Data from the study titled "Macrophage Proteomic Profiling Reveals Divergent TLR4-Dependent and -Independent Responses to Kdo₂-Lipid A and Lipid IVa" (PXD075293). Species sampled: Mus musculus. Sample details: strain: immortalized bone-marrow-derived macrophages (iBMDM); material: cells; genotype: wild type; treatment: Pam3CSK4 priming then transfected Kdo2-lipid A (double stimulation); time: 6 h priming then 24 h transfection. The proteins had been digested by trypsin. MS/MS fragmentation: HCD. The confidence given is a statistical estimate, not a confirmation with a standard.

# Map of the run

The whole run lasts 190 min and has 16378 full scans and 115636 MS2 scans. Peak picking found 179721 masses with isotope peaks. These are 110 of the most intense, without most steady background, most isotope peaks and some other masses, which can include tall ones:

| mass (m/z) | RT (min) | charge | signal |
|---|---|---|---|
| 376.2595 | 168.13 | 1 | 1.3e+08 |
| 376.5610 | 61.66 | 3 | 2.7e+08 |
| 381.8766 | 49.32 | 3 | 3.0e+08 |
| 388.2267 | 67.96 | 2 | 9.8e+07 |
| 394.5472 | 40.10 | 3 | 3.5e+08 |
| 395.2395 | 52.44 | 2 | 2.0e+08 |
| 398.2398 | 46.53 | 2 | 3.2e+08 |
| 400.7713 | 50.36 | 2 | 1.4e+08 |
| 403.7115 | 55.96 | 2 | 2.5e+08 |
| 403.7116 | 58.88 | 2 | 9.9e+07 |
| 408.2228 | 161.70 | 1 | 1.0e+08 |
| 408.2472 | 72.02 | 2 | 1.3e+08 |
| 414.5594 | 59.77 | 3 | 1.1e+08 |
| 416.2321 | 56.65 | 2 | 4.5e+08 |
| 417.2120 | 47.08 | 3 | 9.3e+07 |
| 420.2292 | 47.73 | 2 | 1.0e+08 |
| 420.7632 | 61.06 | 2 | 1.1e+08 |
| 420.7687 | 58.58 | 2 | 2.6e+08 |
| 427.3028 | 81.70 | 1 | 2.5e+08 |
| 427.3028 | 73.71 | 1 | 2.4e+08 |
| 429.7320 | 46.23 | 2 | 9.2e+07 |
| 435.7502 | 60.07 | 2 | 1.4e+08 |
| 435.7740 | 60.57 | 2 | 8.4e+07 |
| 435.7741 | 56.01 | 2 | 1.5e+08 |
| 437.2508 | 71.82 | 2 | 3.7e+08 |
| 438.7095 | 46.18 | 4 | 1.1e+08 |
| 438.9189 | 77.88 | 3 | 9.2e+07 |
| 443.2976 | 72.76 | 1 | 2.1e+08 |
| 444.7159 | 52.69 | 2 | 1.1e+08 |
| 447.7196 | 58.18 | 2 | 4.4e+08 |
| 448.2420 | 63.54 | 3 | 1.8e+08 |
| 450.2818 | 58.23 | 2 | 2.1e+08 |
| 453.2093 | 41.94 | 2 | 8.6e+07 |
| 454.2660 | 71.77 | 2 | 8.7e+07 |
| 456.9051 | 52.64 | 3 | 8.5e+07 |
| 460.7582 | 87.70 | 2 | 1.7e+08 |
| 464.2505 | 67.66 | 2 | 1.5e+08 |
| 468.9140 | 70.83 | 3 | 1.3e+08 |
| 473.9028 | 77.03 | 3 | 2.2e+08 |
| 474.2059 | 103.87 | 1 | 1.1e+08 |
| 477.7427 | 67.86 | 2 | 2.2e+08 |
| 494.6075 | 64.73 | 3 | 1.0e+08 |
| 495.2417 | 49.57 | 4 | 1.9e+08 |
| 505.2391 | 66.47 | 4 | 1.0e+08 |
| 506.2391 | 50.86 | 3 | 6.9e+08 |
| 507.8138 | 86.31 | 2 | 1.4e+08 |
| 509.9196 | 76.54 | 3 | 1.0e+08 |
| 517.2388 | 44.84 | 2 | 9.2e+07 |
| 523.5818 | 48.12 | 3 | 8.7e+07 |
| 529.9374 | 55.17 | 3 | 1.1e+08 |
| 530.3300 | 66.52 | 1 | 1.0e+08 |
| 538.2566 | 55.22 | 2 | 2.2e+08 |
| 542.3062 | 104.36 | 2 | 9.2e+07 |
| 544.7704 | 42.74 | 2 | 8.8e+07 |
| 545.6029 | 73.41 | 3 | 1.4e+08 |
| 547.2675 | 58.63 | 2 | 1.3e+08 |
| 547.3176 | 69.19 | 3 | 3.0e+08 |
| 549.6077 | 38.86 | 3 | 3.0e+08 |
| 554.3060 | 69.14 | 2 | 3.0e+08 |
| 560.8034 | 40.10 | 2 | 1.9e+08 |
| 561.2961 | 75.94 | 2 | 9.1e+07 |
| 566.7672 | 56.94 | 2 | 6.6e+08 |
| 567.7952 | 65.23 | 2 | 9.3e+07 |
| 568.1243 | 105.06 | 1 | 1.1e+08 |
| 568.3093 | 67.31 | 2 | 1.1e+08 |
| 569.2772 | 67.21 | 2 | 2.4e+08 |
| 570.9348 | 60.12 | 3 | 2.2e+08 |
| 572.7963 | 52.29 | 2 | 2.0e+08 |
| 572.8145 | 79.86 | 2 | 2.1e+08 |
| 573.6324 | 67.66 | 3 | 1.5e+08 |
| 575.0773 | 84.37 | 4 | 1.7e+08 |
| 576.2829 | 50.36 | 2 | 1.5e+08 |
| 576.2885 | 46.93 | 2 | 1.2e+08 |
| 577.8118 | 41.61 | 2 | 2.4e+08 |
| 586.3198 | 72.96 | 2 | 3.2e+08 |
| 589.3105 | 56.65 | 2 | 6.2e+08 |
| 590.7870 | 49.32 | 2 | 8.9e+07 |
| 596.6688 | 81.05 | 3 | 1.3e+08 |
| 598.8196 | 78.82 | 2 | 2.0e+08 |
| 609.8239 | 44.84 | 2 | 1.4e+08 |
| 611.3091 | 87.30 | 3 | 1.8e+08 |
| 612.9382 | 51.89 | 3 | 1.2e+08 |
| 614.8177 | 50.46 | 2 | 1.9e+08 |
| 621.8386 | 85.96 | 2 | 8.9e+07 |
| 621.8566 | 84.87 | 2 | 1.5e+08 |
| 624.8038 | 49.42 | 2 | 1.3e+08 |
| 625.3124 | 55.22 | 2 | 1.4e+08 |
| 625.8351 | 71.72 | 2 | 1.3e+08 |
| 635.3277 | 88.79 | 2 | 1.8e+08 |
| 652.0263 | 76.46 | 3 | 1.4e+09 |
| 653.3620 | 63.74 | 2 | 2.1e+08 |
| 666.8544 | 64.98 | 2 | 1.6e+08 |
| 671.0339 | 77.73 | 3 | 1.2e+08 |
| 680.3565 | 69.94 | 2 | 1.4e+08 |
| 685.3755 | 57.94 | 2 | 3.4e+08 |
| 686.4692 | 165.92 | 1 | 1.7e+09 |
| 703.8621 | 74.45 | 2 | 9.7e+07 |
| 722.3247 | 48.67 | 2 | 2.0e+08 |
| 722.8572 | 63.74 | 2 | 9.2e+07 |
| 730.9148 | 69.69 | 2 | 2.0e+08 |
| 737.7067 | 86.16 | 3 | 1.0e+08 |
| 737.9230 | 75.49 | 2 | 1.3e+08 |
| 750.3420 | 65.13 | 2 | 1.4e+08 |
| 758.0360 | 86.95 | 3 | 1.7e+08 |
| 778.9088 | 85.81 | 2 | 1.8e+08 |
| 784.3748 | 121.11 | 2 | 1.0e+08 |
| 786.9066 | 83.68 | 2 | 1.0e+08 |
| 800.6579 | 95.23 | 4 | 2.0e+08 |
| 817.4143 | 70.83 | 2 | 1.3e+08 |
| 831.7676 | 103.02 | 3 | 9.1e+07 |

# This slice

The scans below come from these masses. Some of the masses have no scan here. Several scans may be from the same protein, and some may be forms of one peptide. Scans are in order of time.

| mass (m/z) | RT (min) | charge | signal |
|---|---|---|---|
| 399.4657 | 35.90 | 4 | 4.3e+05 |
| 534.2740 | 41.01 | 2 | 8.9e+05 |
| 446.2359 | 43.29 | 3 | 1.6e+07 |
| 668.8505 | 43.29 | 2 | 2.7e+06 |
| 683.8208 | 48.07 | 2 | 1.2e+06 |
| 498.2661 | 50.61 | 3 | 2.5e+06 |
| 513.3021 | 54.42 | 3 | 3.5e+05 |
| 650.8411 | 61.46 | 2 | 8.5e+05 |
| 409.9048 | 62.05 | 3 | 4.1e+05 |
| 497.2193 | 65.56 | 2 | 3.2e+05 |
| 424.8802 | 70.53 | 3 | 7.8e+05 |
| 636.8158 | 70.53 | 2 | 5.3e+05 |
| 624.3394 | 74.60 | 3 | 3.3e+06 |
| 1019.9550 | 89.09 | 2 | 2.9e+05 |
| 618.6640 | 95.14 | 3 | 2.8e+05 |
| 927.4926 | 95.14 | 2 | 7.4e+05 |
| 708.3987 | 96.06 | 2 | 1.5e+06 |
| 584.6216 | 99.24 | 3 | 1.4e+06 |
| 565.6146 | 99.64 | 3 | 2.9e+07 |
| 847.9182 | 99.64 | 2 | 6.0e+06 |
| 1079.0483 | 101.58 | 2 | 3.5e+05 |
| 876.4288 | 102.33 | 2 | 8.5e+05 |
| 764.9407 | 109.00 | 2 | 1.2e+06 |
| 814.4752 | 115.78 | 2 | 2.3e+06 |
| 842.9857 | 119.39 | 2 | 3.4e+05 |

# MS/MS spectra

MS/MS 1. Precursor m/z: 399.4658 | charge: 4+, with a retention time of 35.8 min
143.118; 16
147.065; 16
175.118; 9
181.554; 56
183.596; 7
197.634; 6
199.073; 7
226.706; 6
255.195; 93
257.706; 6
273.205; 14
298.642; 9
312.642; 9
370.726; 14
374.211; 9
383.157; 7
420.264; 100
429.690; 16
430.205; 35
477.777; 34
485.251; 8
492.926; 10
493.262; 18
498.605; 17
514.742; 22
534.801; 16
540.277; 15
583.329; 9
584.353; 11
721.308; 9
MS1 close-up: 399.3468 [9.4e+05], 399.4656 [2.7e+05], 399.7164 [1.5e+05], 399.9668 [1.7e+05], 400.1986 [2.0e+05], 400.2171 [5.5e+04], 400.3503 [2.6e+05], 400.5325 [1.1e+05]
Suggested sequence: TGRDPNDVRPIQAR (very high, 99%)
Assignments: y1 (175.118) | b6-NH3(2+) (312.642) | y6(2+) (370.726) | y3 (374.211) | y7(2+) (420.264) | b4 (430.205) | y8(2+) (477.777) | y13(3+) (498.605) | y9(2+) (534.801) | y10(2+) (583.329) | y5 (584.353)

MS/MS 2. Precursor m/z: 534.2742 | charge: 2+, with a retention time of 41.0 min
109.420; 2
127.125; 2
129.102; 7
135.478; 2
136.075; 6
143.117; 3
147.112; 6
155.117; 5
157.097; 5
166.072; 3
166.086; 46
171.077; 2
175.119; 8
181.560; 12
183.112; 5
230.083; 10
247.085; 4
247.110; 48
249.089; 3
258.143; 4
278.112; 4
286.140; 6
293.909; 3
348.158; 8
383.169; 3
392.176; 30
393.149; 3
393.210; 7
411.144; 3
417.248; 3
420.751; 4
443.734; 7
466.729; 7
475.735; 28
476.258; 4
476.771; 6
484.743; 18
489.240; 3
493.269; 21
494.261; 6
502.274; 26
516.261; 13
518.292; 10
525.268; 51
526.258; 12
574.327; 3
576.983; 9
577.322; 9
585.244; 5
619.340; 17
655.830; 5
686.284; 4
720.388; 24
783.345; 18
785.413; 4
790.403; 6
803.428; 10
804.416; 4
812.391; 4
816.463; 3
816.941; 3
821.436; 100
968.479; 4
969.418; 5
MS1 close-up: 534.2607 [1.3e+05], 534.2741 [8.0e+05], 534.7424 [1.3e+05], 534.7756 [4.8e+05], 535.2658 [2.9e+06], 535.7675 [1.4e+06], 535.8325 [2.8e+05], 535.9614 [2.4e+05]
Suggested sequence: VM[+15.9949]TTTTLER (very high, 99%)
Assignments: y1 (175.119) | b2-CH4SO (183.112) | b2 (247.110) | internal-M[+15.9949]T (249.089) | b3 (348.158) | y3 (417.248) | y8-H2O(2+) (475.735) | y8(2+) (484.743) | precursor-CH4SO(2+) (502.274) | y4 (518.292) | precursor-H2O(2+) (525.268) | y5 (619.340) | y6 (720.388) | y7-H2O (803.428) | y7-NH3 (804.416) | y7 (821.436) | y8 (968.479)

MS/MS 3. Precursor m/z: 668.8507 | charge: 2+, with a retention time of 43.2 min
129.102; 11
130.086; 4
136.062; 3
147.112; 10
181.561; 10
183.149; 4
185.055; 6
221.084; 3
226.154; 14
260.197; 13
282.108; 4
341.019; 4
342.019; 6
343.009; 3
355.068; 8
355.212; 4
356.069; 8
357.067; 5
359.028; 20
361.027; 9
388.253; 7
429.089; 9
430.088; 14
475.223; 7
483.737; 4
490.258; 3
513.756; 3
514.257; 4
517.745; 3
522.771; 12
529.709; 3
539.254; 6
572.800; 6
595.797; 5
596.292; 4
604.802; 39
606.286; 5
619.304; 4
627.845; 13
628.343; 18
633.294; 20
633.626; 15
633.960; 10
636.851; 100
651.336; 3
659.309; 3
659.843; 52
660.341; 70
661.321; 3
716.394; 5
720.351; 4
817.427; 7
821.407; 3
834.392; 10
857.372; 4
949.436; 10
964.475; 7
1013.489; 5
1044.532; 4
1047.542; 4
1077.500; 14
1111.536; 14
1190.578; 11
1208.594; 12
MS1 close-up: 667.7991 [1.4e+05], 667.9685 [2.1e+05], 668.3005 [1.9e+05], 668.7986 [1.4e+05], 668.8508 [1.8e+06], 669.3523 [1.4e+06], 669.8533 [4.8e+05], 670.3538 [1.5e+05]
Suggested sequence: KPFM[+15.9949]TGAAEQIK (very high, 99%)
Assignments: y1-H2O (129.102) | y1-NH3 (130.086) | y1 (147.112) | b2 (226.154) | y2 (260.197) | b3-H2O (355.212) | y3 (388.253) | b9(2+) (475.223) | b10(2+) (539.254) | y11-CH4SO(2+) (572.800) | b11(2+) (595.797) | y11-NH3(2+) (596.292) | y11(2+) (604.802) | precursor-CH4SO(2+) (636.851) | precursor-H2O(2+) (659.843) | precursor-NH3(2+) (660.341) | y7 (716.394) | y8 (817.427) | b9 (949.436) | y9 (964.475) | y10-CH4SO (1047.542) | b10 (1077.500) | y10 (1111.536) | b11 (1190.578) | y11 (1208.594)

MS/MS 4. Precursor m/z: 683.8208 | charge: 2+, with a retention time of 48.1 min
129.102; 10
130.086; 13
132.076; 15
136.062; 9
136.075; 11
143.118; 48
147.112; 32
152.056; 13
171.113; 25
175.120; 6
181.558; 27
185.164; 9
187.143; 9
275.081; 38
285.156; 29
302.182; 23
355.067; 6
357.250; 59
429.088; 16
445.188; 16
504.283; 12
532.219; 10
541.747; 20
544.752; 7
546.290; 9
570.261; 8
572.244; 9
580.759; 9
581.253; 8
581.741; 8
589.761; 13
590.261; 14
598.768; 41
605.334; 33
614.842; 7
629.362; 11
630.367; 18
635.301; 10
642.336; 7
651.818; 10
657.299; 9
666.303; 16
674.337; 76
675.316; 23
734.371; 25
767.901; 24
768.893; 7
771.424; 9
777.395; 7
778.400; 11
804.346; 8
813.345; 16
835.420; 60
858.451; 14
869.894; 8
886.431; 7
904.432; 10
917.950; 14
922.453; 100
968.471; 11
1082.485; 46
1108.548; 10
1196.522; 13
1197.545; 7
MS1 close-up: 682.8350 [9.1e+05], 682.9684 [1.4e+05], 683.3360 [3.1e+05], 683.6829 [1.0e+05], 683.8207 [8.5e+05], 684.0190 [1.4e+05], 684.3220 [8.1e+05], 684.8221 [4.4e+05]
Suggested sequence: GLNC[+57.0215]STETM[+15.9949]PIK (very high, 99%)
Assignments: y1-H2O (129.102) | y1-NH3 (130.086) | a2 (143.118) | y1 (147.112) | b2 (171.113) | internal-NC[+57.0215] (275.081) | b3 (285.156) | y3 (357.250) | b4 (445.188) | y4 (504.283) | b5 (532.219) | y9(2+) (541.747) | y10-H2O(2+) (589.761) | y10-NH3(2+) (590.261) | y10(2+) (598.768) | y5 (605.334) | precursor-CH4SO(2+) (651.818) | y6 (734.371) | y7-CH4SO (771.424) | y7 (835.420) | y8-CH4SO (858.451) | y8 (922.453) | y9 (1082.485) | y10 (1196.522)

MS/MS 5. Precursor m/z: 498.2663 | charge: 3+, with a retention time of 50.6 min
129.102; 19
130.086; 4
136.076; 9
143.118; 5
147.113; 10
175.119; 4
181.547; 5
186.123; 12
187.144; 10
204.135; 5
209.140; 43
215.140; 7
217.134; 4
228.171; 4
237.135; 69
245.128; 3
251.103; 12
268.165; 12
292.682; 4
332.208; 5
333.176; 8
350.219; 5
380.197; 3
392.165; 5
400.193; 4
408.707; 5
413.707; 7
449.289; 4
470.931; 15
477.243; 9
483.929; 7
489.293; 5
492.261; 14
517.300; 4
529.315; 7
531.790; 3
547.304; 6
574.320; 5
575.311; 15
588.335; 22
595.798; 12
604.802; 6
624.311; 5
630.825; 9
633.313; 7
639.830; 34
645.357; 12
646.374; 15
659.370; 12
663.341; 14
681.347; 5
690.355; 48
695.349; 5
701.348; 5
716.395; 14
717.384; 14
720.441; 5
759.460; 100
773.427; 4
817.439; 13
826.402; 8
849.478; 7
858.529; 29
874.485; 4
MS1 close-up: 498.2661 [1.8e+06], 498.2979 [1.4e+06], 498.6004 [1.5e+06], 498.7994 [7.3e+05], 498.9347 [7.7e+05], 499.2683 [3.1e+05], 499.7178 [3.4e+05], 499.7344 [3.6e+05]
Suggested sequence: [+57.0215]-VKPFM[+15.9949]TGAAEQIK (low, 45%); or VK[+57.0215]PFM[+15.9949]TGAAEQIK (very low, 25%)
The doubt is over which residue is modified.
Assignments for the leading candidate: a1 (129.102) | y1-NH3 (130.086) | y1 (147.113) | b2-NH3 (268.165) | b6-H2O(2+) (380.197) | b7-H2O(2+) (408.707) | precursor-H2O(3+) (492.261) | y4 (517.300) | b4 (529.315) | y5 (588.335) | y11-H2O(2+) (595.798) | y11(2+) (604.802) | y6 (659.370) | y7 (716.395) | y8 (817.439)

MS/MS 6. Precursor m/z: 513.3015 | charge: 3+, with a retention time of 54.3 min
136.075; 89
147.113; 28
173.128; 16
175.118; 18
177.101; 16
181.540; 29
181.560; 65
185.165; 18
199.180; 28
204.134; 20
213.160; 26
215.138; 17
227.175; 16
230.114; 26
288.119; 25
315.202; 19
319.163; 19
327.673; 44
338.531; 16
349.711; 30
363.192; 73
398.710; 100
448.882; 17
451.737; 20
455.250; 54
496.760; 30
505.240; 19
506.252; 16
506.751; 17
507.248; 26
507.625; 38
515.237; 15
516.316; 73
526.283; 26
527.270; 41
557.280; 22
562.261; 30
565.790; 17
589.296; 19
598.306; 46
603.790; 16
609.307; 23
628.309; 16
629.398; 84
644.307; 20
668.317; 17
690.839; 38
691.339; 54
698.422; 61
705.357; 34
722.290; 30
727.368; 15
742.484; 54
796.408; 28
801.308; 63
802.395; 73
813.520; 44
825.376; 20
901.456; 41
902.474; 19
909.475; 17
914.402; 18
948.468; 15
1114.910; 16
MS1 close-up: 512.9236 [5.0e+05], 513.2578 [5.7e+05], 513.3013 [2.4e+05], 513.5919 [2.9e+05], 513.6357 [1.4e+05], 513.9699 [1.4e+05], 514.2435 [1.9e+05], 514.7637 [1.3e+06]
Suggested sequence: KLM[+15.9949]HQAALLGQALK (very high, 99%)
Assignments: y1 (147.113) | y6(2+) (315.202) | b5-NH3(2+) (319.163) | b5(2+) (327.673) | b6(2+) (363.192) | b7(2+) (398.710) | b8(2+) (455.250) | precursor-NH3(3+) (507.625) | y5 (516.316) | b4 (526.283) | y6 (629.398) | y7 (742.484) | b7 (796.408) | y8 (813.520)

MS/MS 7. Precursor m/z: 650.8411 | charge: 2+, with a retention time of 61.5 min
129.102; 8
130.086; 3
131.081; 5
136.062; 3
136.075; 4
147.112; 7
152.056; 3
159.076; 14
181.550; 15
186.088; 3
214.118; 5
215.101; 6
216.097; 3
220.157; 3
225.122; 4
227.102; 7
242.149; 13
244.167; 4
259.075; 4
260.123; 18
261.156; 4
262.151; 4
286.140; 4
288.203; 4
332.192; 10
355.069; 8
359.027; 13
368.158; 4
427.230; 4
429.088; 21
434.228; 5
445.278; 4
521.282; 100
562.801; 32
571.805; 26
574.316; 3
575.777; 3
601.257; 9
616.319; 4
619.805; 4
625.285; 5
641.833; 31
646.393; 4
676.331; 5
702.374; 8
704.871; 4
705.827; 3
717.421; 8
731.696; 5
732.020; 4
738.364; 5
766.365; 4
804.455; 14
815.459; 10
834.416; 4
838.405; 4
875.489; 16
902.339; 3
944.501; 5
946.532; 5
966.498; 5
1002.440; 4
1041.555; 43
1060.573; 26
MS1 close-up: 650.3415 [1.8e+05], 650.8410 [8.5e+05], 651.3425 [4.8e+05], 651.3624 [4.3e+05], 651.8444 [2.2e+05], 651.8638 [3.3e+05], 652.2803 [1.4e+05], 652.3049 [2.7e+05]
Suggested sequence: SATPEIQEIANK (very high, 99%)
Assignments: y1-H2O (129.102) | y1-NH3 (130.086) | a2 (131.081) | y1 (147.112) | b2 (159.076) | internal-AN (186.088) | internal-PE (227.102) | internal-IQ (242.149) | b3 (260.123) | y2 (261.156) | y3 (332.192) | y4 (445.278) | y9(2+) (521.282) | y10-H2O(2+) (562.801) | y10(2+) (571.805) | y5 (574.316) | precursor-H2O(2+) (641.833) | y6 (702.374) | y7 (815.459) | y8 (944.501) | y9 (1041.555)

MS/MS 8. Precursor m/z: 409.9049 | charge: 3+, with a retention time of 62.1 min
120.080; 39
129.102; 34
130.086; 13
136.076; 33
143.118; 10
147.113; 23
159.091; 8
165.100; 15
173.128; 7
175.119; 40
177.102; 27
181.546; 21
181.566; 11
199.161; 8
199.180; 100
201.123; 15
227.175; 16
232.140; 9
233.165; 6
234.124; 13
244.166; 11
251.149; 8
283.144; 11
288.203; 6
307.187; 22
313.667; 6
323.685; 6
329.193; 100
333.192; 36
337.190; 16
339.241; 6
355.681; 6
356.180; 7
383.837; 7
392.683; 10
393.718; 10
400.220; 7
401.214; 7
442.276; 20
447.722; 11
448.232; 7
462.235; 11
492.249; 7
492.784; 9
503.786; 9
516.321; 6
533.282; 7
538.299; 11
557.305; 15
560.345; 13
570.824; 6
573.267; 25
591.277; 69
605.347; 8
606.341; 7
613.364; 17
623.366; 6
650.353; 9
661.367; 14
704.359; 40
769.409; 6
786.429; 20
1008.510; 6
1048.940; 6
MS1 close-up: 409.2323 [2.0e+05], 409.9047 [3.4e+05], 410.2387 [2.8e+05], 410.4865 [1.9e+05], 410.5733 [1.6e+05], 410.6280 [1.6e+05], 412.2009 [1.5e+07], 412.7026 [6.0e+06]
Suggested sequence: KPHLFYIPGR (very high, 99%)
Assignments: imm F (120.080) | imm Y (136.076) | y3(2+) (165.100) | y1 (175.119) | y2 (232.140) | y3 (329.193) | b6(2+) (393.718) | y4 (442.276) | b5-NH3 (606.341) | b5 (623.366) | b6-NH3 (769.409) | b6 (786.429)

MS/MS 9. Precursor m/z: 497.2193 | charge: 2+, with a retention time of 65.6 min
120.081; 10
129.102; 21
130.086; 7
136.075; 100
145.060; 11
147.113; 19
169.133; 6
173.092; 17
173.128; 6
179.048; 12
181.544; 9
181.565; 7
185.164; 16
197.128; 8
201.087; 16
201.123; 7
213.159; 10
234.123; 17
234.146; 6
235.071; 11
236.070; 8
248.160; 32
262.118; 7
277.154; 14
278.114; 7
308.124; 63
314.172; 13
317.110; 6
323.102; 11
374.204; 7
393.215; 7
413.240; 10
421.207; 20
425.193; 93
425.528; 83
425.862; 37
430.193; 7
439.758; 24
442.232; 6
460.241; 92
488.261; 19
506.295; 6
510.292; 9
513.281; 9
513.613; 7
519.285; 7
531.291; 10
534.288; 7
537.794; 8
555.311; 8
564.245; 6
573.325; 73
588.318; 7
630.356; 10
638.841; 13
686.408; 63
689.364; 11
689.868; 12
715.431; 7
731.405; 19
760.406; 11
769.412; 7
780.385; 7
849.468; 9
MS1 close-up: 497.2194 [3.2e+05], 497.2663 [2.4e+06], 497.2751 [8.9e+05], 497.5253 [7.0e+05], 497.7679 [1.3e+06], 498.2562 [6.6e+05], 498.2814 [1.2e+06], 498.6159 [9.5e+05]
Suggested sequence: SGGDILQSGC[+57.0215] (moderate, 80%)
Assignments: b2 (145.060) | y1 (179.048) | y2 (236.070) | b4 (317.110) | y3 (323.102) | b5 (430.193) | y5 (564.245)

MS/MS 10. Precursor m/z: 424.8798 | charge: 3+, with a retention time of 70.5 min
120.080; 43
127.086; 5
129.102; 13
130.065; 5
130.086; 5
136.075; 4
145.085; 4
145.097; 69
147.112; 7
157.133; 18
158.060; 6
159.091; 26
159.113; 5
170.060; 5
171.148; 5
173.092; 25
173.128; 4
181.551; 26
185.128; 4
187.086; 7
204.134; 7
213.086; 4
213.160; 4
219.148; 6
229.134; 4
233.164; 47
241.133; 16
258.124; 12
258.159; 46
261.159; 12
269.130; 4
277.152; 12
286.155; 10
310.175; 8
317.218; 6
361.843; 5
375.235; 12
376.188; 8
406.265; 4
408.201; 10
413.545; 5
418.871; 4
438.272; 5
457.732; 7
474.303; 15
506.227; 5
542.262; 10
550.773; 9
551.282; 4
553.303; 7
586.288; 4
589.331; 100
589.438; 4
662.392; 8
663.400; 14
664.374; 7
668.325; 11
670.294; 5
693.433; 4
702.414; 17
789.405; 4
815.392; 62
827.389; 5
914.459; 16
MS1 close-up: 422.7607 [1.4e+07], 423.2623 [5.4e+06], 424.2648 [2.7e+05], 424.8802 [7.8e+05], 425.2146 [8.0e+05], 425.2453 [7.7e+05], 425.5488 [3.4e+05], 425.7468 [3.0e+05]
Suggested sequence: TAWVFDDKYK (very high, 99%)
Assignments: imm F (120.080) | y1-H2O (129.102) | y1-NH3 (130.086) | imm Y (136.075) | a2 (145.097) | y1 (147.112) | imm W (159.091) | b2 (173.092) | internal-AW (258.124) | internal-WV-CO (258.159) | y4(2+) (277.152) | internal-WV (286.155) | y2 (310.175) | y6(2+) (408.201) | precursor-H2O(3+) (418.871) | y3 (438.272) | y7(2+) (457.732) | internal-FDDK (506.227) | y8-NH3(2+) (542.262) | y8(2+) (550.773) | y4 (553.303) | y9(2+) (586.288) | y5 (668.325) | y6 (815.392) | y7 (914.459)

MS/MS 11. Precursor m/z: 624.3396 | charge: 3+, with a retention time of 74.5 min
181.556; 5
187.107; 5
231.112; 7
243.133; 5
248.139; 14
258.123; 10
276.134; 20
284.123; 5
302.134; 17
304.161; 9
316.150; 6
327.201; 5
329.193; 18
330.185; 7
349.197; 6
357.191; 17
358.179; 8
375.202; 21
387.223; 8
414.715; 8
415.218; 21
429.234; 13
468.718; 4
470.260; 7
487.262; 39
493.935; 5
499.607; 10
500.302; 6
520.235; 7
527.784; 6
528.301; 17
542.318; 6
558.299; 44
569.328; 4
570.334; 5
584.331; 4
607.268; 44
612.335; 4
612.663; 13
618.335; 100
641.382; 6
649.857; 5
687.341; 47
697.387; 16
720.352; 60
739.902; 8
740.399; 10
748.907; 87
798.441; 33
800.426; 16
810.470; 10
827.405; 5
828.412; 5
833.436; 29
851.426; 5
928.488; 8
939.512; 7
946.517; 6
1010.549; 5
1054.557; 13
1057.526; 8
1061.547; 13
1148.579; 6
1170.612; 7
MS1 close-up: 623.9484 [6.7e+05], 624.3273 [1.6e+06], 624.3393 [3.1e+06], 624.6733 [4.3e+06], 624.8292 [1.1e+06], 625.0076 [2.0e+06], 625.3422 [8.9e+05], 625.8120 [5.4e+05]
Suggested sequence: QFVPTKIEQIEAGTPGR (very high, 99%)
Assignments: internal-IE (243.133) | a2 (248.139) | b2-H2O (258.123) | b2 (276.134) | internal-PTK (327.201) | y3 (329.193) | b3-H2O (357.191) | b3-NH3 (358.179) | b3 (375.202) | y5 (487.262) | y14(3+) (499.607) | b9-NH3(2+) (527.784) | y6 (558.299) | internal-PTKIE (569.328) | precursor-H2O(3+) (618.335) | y12(2+) (649.857) | y7 (687.341) | internal-PTKIEQ (697.387) | y14-H2O(2+) (739.902) | y14-NH3(2+) (740.399) | y14(2+) (748.907) | y15(2+) (798.441) | y8 (800.426) | y9 (928.488) | b9-NH3 (1054.557) | y10 (1057.526) | y11 (1170.612)
Apparently also in the isolation window: VSDLLLSTDER, 2+, precursor 624.33. Ions: b2 (187.107) | b3 (302.134) | y2 (304.161) | b4 (415.218) | y4 (520.235) | b5 (528.301) | y5 (607.268) | b6 (641.382) | y6 (720.352) | y7 (833.436) | y8 (946.517) | y9 (1061.547) | y10 (1148.579)

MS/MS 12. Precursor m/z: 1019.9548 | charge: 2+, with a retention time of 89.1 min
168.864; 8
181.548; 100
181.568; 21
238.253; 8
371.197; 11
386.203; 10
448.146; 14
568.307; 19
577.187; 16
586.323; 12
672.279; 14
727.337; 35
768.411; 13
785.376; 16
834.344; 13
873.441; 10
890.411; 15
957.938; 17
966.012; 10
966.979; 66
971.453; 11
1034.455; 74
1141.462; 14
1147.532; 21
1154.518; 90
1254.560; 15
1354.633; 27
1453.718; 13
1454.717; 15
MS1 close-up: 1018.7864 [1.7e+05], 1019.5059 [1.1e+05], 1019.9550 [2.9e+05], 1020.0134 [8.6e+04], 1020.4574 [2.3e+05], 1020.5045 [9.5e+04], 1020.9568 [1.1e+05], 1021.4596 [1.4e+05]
Suggested sequence: not identified

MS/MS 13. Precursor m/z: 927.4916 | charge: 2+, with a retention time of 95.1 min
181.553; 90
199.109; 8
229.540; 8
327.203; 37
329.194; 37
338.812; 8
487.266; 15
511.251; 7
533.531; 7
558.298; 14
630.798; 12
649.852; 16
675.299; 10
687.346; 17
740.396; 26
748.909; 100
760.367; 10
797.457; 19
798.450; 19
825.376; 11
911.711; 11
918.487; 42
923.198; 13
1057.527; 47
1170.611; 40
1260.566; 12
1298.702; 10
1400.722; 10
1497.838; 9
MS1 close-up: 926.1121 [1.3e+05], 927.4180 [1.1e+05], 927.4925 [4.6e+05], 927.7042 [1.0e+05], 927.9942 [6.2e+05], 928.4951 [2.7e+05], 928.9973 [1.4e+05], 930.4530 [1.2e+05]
Relative to scan 11, the neutral mass is about 17.03 Da lighter. Recurring here: scan 11's y5, y6, y7, y10, y11, y12(2+), y14(2+) and y15(2+).
Suggested sequence: [-17.0265]-QFVPTKIEQIEAGTPGR (very high, 99%)
Assignments: internal-PT (199.109) | internal-PTK (327.203) | y3 (329.194) | y5 (487.266) | y6 (558.298) | y12(2+) (649.852) | y7 (687.346) | y14-NH3(2+) (740.396) | y14(2+) (748.909) | b7 (797.457) | y15(2+) (798.450) | precursor-H2O(2+) (918.487) | y10 (1057.527) | y11 (1170.611) | y12 (1298.702)

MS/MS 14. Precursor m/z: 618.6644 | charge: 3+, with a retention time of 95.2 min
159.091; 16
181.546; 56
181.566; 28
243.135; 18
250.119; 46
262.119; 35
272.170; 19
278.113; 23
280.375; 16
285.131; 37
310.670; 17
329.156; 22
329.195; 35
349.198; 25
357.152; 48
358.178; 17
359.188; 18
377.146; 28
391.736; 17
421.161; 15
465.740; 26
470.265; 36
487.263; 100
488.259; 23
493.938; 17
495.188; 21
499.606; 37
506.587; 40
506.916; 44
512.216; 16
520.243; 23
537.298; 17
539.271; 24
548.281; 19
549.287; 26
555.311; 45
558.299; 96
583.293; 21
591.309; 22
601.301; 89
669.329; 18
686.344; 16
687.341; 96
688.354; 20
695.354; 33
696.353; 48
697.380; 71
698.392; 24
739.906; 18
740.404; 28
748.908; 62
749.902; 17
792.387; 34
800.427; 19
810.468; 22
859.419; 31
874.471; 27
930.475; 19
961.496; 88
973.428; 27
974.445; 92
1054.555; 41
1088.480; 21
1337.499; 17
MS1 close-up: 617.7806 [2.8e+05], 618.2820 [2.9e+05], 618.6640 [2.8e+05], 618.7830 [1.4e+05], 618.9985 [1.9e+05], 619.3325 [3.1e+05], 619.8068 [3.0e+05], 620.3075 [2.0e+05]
Same neutral mass as scan 13, in a different charge state and at about the same time. The peaks in common include that scan's y3, y5, y6, y7 and y14(2+).
Suggested sequence: [-17.0265]-QFVPTKIEQIEAGTPGR (high, 90%)
Assignments: y3 (329.195) | b3 (358.178) | y5 (487.263) | y14(3+) (499.606) | y6 (558.299) | y7-H2O (669.329) | y7 (687.341) | y14-H2O(2+) (739.906) | y14-NH3(2+) (740.404) | y14(2+) (748.908) | y8 (800.427) | b9 (1054.555)

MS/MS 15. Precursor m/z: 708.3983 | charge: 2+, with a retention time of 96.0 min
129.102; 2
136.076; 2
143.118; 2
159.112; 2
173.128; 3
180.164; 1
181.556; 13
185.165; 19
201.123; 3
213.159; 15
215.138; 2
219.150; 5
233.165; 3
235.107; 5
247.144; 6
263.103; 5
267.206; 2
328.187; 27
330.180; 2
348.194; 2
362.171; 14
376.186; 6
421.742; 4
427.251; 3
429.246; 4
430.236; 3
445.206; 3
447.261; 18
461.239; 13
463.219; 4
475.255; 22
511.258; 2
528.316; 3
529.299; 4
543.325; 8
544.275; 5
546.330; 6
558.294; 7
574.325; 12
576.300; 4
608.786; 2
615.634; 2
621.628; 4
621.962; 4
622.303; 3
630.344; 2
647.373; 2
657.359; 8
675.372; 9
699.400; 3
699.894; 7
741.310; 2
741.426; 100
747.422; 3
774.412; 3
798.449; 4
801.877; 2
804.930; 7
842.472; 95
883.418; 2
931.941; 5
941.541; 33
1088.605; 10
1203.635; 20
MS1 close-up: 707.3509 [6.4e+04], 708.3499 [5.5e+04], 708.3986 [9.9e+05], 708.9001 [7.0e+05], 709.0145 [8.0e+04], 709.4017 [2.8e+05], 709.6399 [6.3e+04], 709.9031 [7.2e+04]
Suggested sequence: VLDFVTPTPLGTR (very high, 99%)
Assignments: internal-VT-CO (173.128) | a2 (185.165) | internal-VT (201.123) | b2 (213.159) | internal-FV-CO (219.150) | internal-DF-CO (235.107) | internal-FV (247.144) | internal-DF (263.103) | b3 (328.187) | internal-FVT-H2O (330.180) | internal-FVT (348.194) | internal-DFV (362.171) | internal-LDF (376.186) | y8(2+) (421.742) | y4-NH3 (429.246) | a4 (447.261) | internal-DFVT (463.219) | b4 (475.255) | y5 (543.325) | a5 (546.330) | b5 (574.325) | a6 (647.373) | b6-H2O (657.359) | b6 (675.372) | precursor-H2O(2+) (699.400) | y7 (741.426) | y8 (842.472) | y9 (941.541) | y10 (1088.605) | y11 (1203.635)

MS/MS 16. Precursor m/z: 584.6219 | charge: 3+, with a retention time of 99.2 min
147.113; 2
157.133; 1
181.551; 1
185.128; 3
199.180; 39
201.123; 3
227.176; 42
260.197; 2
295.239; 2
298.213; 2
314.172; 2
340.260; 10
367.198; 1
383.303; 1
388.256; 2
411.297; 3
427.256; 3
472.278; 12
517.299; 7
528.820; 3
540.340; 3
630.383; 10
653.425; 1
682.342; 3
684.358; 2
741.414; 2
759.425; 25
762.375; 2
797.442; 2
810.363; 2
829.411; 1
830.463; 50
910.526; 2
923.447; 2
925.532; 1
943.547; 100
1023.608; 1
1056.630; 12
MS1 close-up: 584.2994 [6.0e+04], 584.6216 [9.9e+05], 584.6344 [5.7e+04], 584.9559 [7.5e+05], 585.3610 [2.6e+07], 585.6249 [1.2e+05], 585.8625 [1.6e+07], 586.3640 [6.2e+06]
Suggested sequence: DLISHDELFSD[+57.0215]IYK (very low, 15%); or DLISHDELFSDIYK[+57.0215] (very low, 15%)
The doubt is over which residue is modified.
Assignments for the leading candidate: y1 (147.113) | a2 (201.123) | y5 (682.342) | y12(2+) (762.375) | b7 (810.363) | y6 (829.411) | b8 (923.447)

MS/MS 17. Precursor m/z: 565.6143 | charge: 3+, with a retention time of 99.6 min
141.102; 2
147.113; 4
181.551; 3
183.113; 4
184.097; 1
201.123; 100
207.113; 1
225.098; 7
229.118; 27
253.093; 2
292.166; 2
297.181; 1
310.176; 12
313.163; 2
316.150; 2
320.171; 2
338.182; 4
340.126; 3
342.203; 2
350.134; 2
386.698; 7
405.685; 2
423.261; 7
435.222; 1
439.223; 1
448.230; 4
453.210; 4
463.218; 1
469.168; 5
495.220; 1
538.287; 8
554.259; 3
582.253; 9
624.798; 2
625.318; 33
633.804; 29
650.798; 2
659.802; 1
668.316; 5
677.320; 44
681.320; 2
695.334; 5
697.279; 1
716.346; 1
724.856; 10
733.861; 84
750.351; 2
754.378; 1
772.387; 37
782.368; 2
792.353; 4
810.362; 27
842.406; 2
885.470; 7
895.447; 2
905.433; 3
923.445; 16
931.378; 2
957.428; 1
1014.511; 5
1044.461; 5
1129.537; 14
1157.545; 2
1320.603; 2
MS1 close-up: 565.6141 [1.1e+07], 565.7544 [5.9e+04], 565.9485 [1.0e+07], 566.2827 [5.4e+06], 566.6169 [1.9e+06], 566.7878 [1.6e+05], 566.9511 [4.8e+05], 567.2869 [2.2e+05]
Suggested sequence: DLISHDELFSDIYK (very high, 99%)
Assignments: y1 (147.113) | a2 (201.123) | internal-SH (225.098) | b2 (229.118) | internal-HD (253.093) | y2-H2O (292.166) | y2 (310.176) | y5(2+) (313.163) | internal-SDI (316.150) | internal-ISH-H2O (320.171) | internal-ISH (338.182) | internal-SHD (340.126) | b3 (342.203) | internal-FSD (350.134) | y6(2+) (386.698) | b7(2+) (405.685) | y3 (423.261) | internal-ISHD (453.210) | internal-LFSD (463.218) | internal-SHDE (469.168) | internal-HDEL (495.220) | y4 (538.287) | y10-H2O(2+) (624.798) | y5 (625.318) | y10(2+) (633.804) | y11-H2O(2+) (668.316) | y11(2+) (677.320) | b6 (681.320) | y12-H2O(2+) (724.856) | y12(2+) (733.861) | y6-H2O (754.378) | y6 (772.387) | a7 (782.368) | b7-H2O (792.353) | b7 (810.362) | y7 (885.470) | a8 (895.447) | b8-H2O (905.433) | b8 (923.445) | y8 (1014.511) | y9 (1129.537) | b10 (1157.545)

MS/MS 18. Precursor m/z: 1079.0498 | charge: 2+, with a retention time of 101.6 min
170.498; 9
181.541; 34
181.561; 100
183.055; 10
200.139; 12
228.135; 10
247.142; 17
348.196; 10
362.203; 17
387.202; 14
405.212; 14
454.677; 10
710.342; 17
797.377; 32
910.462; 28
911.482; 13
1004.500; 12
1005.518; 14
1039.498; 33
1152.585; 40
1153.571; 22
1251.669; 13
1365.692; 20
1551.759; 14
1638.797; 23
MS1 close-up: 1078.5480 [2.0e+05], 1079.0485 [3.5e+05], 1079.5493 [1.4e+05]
Suggested sequence: VFTGISGENVLELSGYQTNK isolated at M+1 (very high, 99%)
Assignments: b2 (247.142) | b3 (348.196) | y3 (362.203) | b4-H2O (387.202) | b4 (405.212) | y6 (710.342) | y7 (797.377) | y8 (910.462) | b10 (1004.500) | y9 (1039.498) | y10 (1152.585) | y11 (1251.669) | y12 (1365.692) | y14 (1551.759) | y15 (1638.797)

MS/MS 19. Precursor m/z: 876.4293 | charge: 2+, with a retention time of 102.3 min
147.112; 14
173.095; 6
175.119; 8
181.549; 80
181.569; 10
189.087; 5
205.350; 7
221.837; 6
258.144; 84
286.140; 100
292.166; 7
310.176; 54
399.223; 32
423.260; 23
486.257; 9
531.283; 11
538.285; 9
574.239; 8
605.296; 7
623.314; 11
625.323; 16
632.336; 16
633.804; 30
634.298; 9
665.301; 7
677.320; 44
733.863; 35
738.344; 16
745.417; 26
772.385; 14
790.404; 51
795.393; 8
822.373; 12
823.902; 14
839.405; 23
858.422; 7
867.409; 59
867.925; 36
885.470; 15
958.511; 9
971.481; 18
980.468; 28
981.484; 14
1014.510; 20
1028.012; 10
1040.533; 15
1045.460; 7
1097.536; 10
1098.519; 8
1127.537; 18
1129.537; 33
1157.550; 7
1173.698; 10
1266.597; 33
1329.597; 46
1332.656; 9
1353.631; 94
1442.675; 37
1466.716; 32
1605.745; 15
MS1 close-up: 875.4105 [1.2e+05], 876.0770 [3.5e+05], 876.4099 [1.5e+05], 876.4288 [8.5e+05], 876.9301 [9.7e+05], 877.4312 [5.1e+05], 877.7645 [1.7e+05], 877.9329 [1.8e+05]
Suggested sequence: [+57.0215]-DLISHDELFSDIYK (low, 45%); or D[+57.0215]LISHDELFSDIYK (low, 45%)
The doubt is over which residue is modified.
Assignments for the leading candidate: y1 (147.112) | a2 (258.144) | b2 (286.140) | y2-H2O (292.166) | y2 (310.176) | b3 (399.223) | y3 (423.260) | b4 (486.257) | y4 (538.285) | b5 (623.314) | y5 (625.323) | y10(2+) (633.804) | b11(2+) (665.301) | y11(2+) (677.320) | y12(2+) (733.863) | b6 (738.344) | y6 (772.385) | y13(2+) (790.404) | y7 (885.470) | b8 (980.468) | y8 (1014.510) | b9 (1127.537) | y9 (1129.537) | y10 (1266.597) | b11 (1329.597) | y11 (1353.631) | b12 (1442.675) | y12 (1466.716) | b13 (1605.745)

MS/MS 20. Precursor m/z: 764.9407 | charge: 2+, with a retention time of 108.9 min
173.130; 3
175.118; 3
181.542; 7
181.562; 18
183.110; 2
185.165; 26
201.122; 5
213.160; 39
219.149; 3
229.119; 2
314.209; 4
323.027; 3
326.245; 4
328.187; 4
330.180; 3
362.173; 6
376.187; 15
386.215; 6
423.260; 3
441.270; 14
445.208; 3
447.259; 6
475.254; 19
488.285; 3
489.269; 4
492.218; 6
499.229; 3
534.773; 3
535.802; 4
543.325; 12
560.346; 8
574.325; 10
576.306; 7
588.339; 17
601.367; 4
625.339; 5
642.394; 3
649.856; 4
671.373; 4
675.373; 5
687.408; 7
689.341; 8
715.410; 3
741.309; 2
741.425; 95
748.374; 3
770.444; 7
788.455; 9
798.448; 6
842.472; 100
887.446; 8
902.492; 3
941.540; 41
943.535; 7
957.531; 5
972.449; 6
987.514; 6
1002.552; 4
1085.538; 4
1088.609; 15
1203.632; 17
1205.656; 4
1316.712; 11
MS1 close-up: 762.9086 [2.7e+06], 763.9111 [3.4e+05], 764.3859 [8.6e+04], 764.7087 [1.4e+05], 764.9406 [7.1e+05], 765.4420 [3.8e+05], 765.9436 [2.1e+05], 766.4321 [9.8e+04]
Compared with scan 15, this peptide measures about 113.08 Da heavier. Recurring here: that scan's y5, y7, y8, y9, y10 and y11. Moved by the same mass: that scan's b2 to 326.245 (b3 here), b3 to 441.270 (b4 here), b4 to 588.339 (b5 here), b5 to 687.408 (b6 here), b6 to 788.455 (b7 here).
Suggested sequence: LVLDFVTPTPLGTR (very high, 99%)
Assignments: internal-VT-CO (173.130) | y1 (175.118) | a2 (185.165) | internal-VT (201.122) | b2 (213.160) | internal-LD (229.119) | b3 (326.245) | internal-VLD (328.187) | internal-DFV (362.173) | internal-LDF (376.187) | b4-H2O (423.260) | b4 (441.270) | internal-VLDF (475.254) | y10-H2O(2+) (535.802) | y5 (543.325) | a5 (560.346) | b5 (588.339) | y12-H2O(2+) (649.856) | b6 (687.408) | y7 (741.425) | b7-H2O (770.444) | b7 (788.455) | y8 (842.472) | y9 (941.540) | y10 (1088.609) | y11 (1203.632) | y12 (1316.712)

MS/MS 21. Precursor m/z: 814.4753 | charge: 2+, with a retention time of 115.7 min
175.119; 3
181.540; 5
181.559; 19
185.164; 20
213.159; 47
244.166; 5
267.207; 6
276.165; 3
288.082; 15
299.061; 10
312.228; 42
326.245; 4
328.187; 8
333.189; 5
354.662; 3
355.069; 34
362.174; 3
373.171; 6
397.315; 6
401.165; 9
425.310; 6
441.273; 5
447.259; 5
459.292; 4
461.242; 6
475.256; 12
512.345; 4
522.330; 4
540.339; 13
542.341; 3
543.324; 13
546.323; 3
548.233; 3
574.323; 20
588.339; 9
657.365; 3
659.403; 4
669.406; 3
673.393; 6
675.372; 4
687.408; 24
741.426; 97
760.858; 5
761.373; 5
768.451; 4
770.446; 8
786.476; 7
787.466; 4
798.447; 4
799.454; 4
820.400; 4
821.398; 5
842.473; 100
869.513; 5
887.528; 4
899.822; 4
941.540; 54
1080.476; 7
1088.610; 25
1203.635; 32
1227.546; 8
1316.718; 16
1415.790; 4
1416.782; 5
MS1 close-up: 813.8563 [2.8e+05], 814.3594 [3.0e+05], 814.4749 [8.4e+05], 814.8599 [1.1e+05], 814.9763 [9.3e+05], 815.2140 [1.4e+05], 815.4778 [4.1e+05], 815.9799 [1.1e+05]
Compared with scan 20, this peptide measures about 99.07 Da heavier. Recurring here: that scan's y1, y5, y7, y8, y9, y10, y11 and y12. Shifted by that mass: that scan's b2 to 312.228 (b3 here), b3 to 425.310 (b4 here), b4 to 540.339 (b5 here), b5 to 687.408 (b6 here), b6 to 786.476 (b7 here).
Suggested sequence: VLVLDFVTPTPLGTR (very high, 99%)
Assignments: y1 (175.119) | a2 (185.164) | b2 (213.159) | y2 (276.165) | b3 (312.228) | internal-LVL (326.245) | internal-VLD (328.187) | y3 (333.189) | internal-DFV (362.174) | a4 (397.315) | b4 (425.310) | internal-LVLD (441.273) | internal-VLDF (475.256) | a5 (512.345) | b5-H2O (522.330) | b5 (540.339) | y5 (543.324) | b6 (687.408) | y7 (741.426) | b7 (786.476) | y8 (842.473) | b8-H2O (869.513) | b8 (887.528) | y9 (941.540) | y10 (1088.610) | y11 (1203.635) | y12 (1316.718) | y13 (1415.790) | y13 isotope (1416.782)

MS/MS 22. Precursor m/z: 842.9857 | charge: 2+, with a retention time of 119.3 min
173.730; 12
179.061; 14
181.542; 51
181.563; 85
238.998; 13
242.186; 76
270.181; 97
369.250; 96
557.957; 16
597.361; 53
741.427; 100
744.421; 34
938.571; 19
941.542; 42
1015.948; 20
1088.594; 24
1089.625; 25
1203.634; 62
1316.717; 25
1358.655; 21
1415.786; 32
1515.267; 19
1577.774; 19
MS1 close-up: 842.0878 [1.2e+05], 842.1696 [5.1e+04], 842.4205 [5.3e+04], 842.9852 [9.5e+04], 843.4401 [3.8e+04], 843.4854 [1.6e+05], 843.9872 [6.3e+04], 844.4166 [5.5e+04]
Suggested sequence: [+57.0215]-VLVLDFVTPTPLGTR (low, 40%)
Assignments: a2 (242.186) | b2 (270.181) | b3 (369.250) | b5 (597.361) | y7 (741.427) | b6 (744.421) | y9 (941.542) | y11 (1203.634) | y12 (1316.717) | y13 (1415.786)

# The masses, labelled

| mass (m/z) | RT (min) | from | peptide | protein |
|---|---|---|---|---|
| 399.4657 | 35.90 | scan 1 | TGRDPNDVRPIQAR | Pnn |
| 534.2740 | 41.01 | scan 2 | VM[+15.9949]TTTTLER | Eif2s1 |
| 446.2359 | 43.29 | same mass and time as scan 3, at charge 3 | KPFM[+15.9949]TGAAEQIK | Tpt1 |
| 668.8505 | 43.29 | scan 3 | KPFM[+15.9949]TGAAEQIK | Tpt1 |
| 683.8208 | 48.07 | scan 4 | GLNC[+57.0215]STETM[+15.9949]PIK | Eif2s1 |
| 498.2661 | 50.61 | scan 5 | [+57.0215]-VKPFM[+15.9949]TGAAEQIK (only a guess) | Tpt1, if the peptide is right |
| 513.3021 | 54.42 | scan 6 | KLM[+15.9949]HQAALLGQALK | Txnrd1 |
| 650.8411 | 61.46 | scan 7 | SATPEIQEIANK | Csta2 |
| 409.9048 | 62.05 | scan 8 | KPHLFYIPGR | Pnn |
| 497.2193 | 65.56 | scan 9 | SGGDILQSGC[+57.0215] (uncertain) | Txnrd1, if the peptide is right |
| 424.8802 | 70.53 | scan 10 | TAWVFDDKYK | Eif2s1 |
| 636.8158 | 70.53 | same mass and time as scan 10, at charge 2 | TAWVFDDKYK | Eif2s1 |
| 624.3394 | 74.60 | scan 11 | QFVPTKIEQIEAGTPGR | Txnrd1 |
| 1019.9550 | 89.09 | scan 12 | unassigned | - |
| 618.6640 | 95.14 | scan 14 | [-17.0265]-QFVPTKIEQIEAGTPGR | Txnrd1 |
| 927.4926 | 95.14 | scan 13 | [-17.0265]-QFVPTKIEQIEAGTPGR | Txnrd1 |
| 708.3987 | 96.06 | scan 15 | VLDFVTPTPLGTR | Txnrd1 |
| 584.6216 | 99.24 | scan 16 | DLISHDELFSD[+57.0215]IYK (only a guess) | Tpt1, if the peptide is right |
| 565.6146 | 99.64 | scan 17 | DLISHDELFSDIYK | Tpt1 |
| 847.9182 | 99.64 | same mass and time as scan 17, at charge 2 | DLISHDELFSDIYK | Tpt1 |
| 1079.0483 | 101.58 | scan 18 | VFTGISGENVLELSGYQTNK isolated at M+1 | Csta2 |
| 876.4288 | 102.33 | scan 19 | [+57.0215]-DLISHDELFSDIYK (site uncertain) | Tpt1 |
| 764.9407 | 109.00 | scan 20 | LVLDFVTPTPLGTR | Txnrd1 |
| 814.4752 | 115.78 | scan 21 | VLVLDFVTPTPLGTR | Txnrd1 |
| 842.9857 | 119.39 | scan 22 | [+57.0215]-VLVLDFVTPTPLGTR (only a guess) | Txnrd1, if the peptide is right |

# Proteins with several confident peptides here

- Scans 1 and 8: 2 peptides of Pinin (Pnn, O35691). These scans cover residues 30-43 and 237-246 of its 725 residues.
- Scans 2, 4 and 10: 3 peptides of Eukaryotic translation initiation factor 2 subunit 1 (Eif2s1, Q6ZWX6). These scans cover residues 134-143, 215-226 and 236-244 of its 315 residues.
- Scans 3, 17 and 19: 2 peptides of Translationally-controlled tumor protein (Tpt1, P63028). These scans cover residues 6-19 and 112-123 of its 172 residues. Scans 5 and 16 may belong here too.
- Scans 6, 11, 13, 14, 15, 20 and 21: 5 peptides of Thioredoxin reductase 1, cytoplasmic (Txnrd1, Q9JMH6). These scans cover residues 152-166, 182-195 and 364-380 of its 613 residues. Scans 9 and 22 may belong here too.
- Scans 7 and 18: 2 peptides of 2010005H15Rik protein (Csta2, Q9D8D6). These scans cover residues 11-22 and 69-88 of its 97 residues.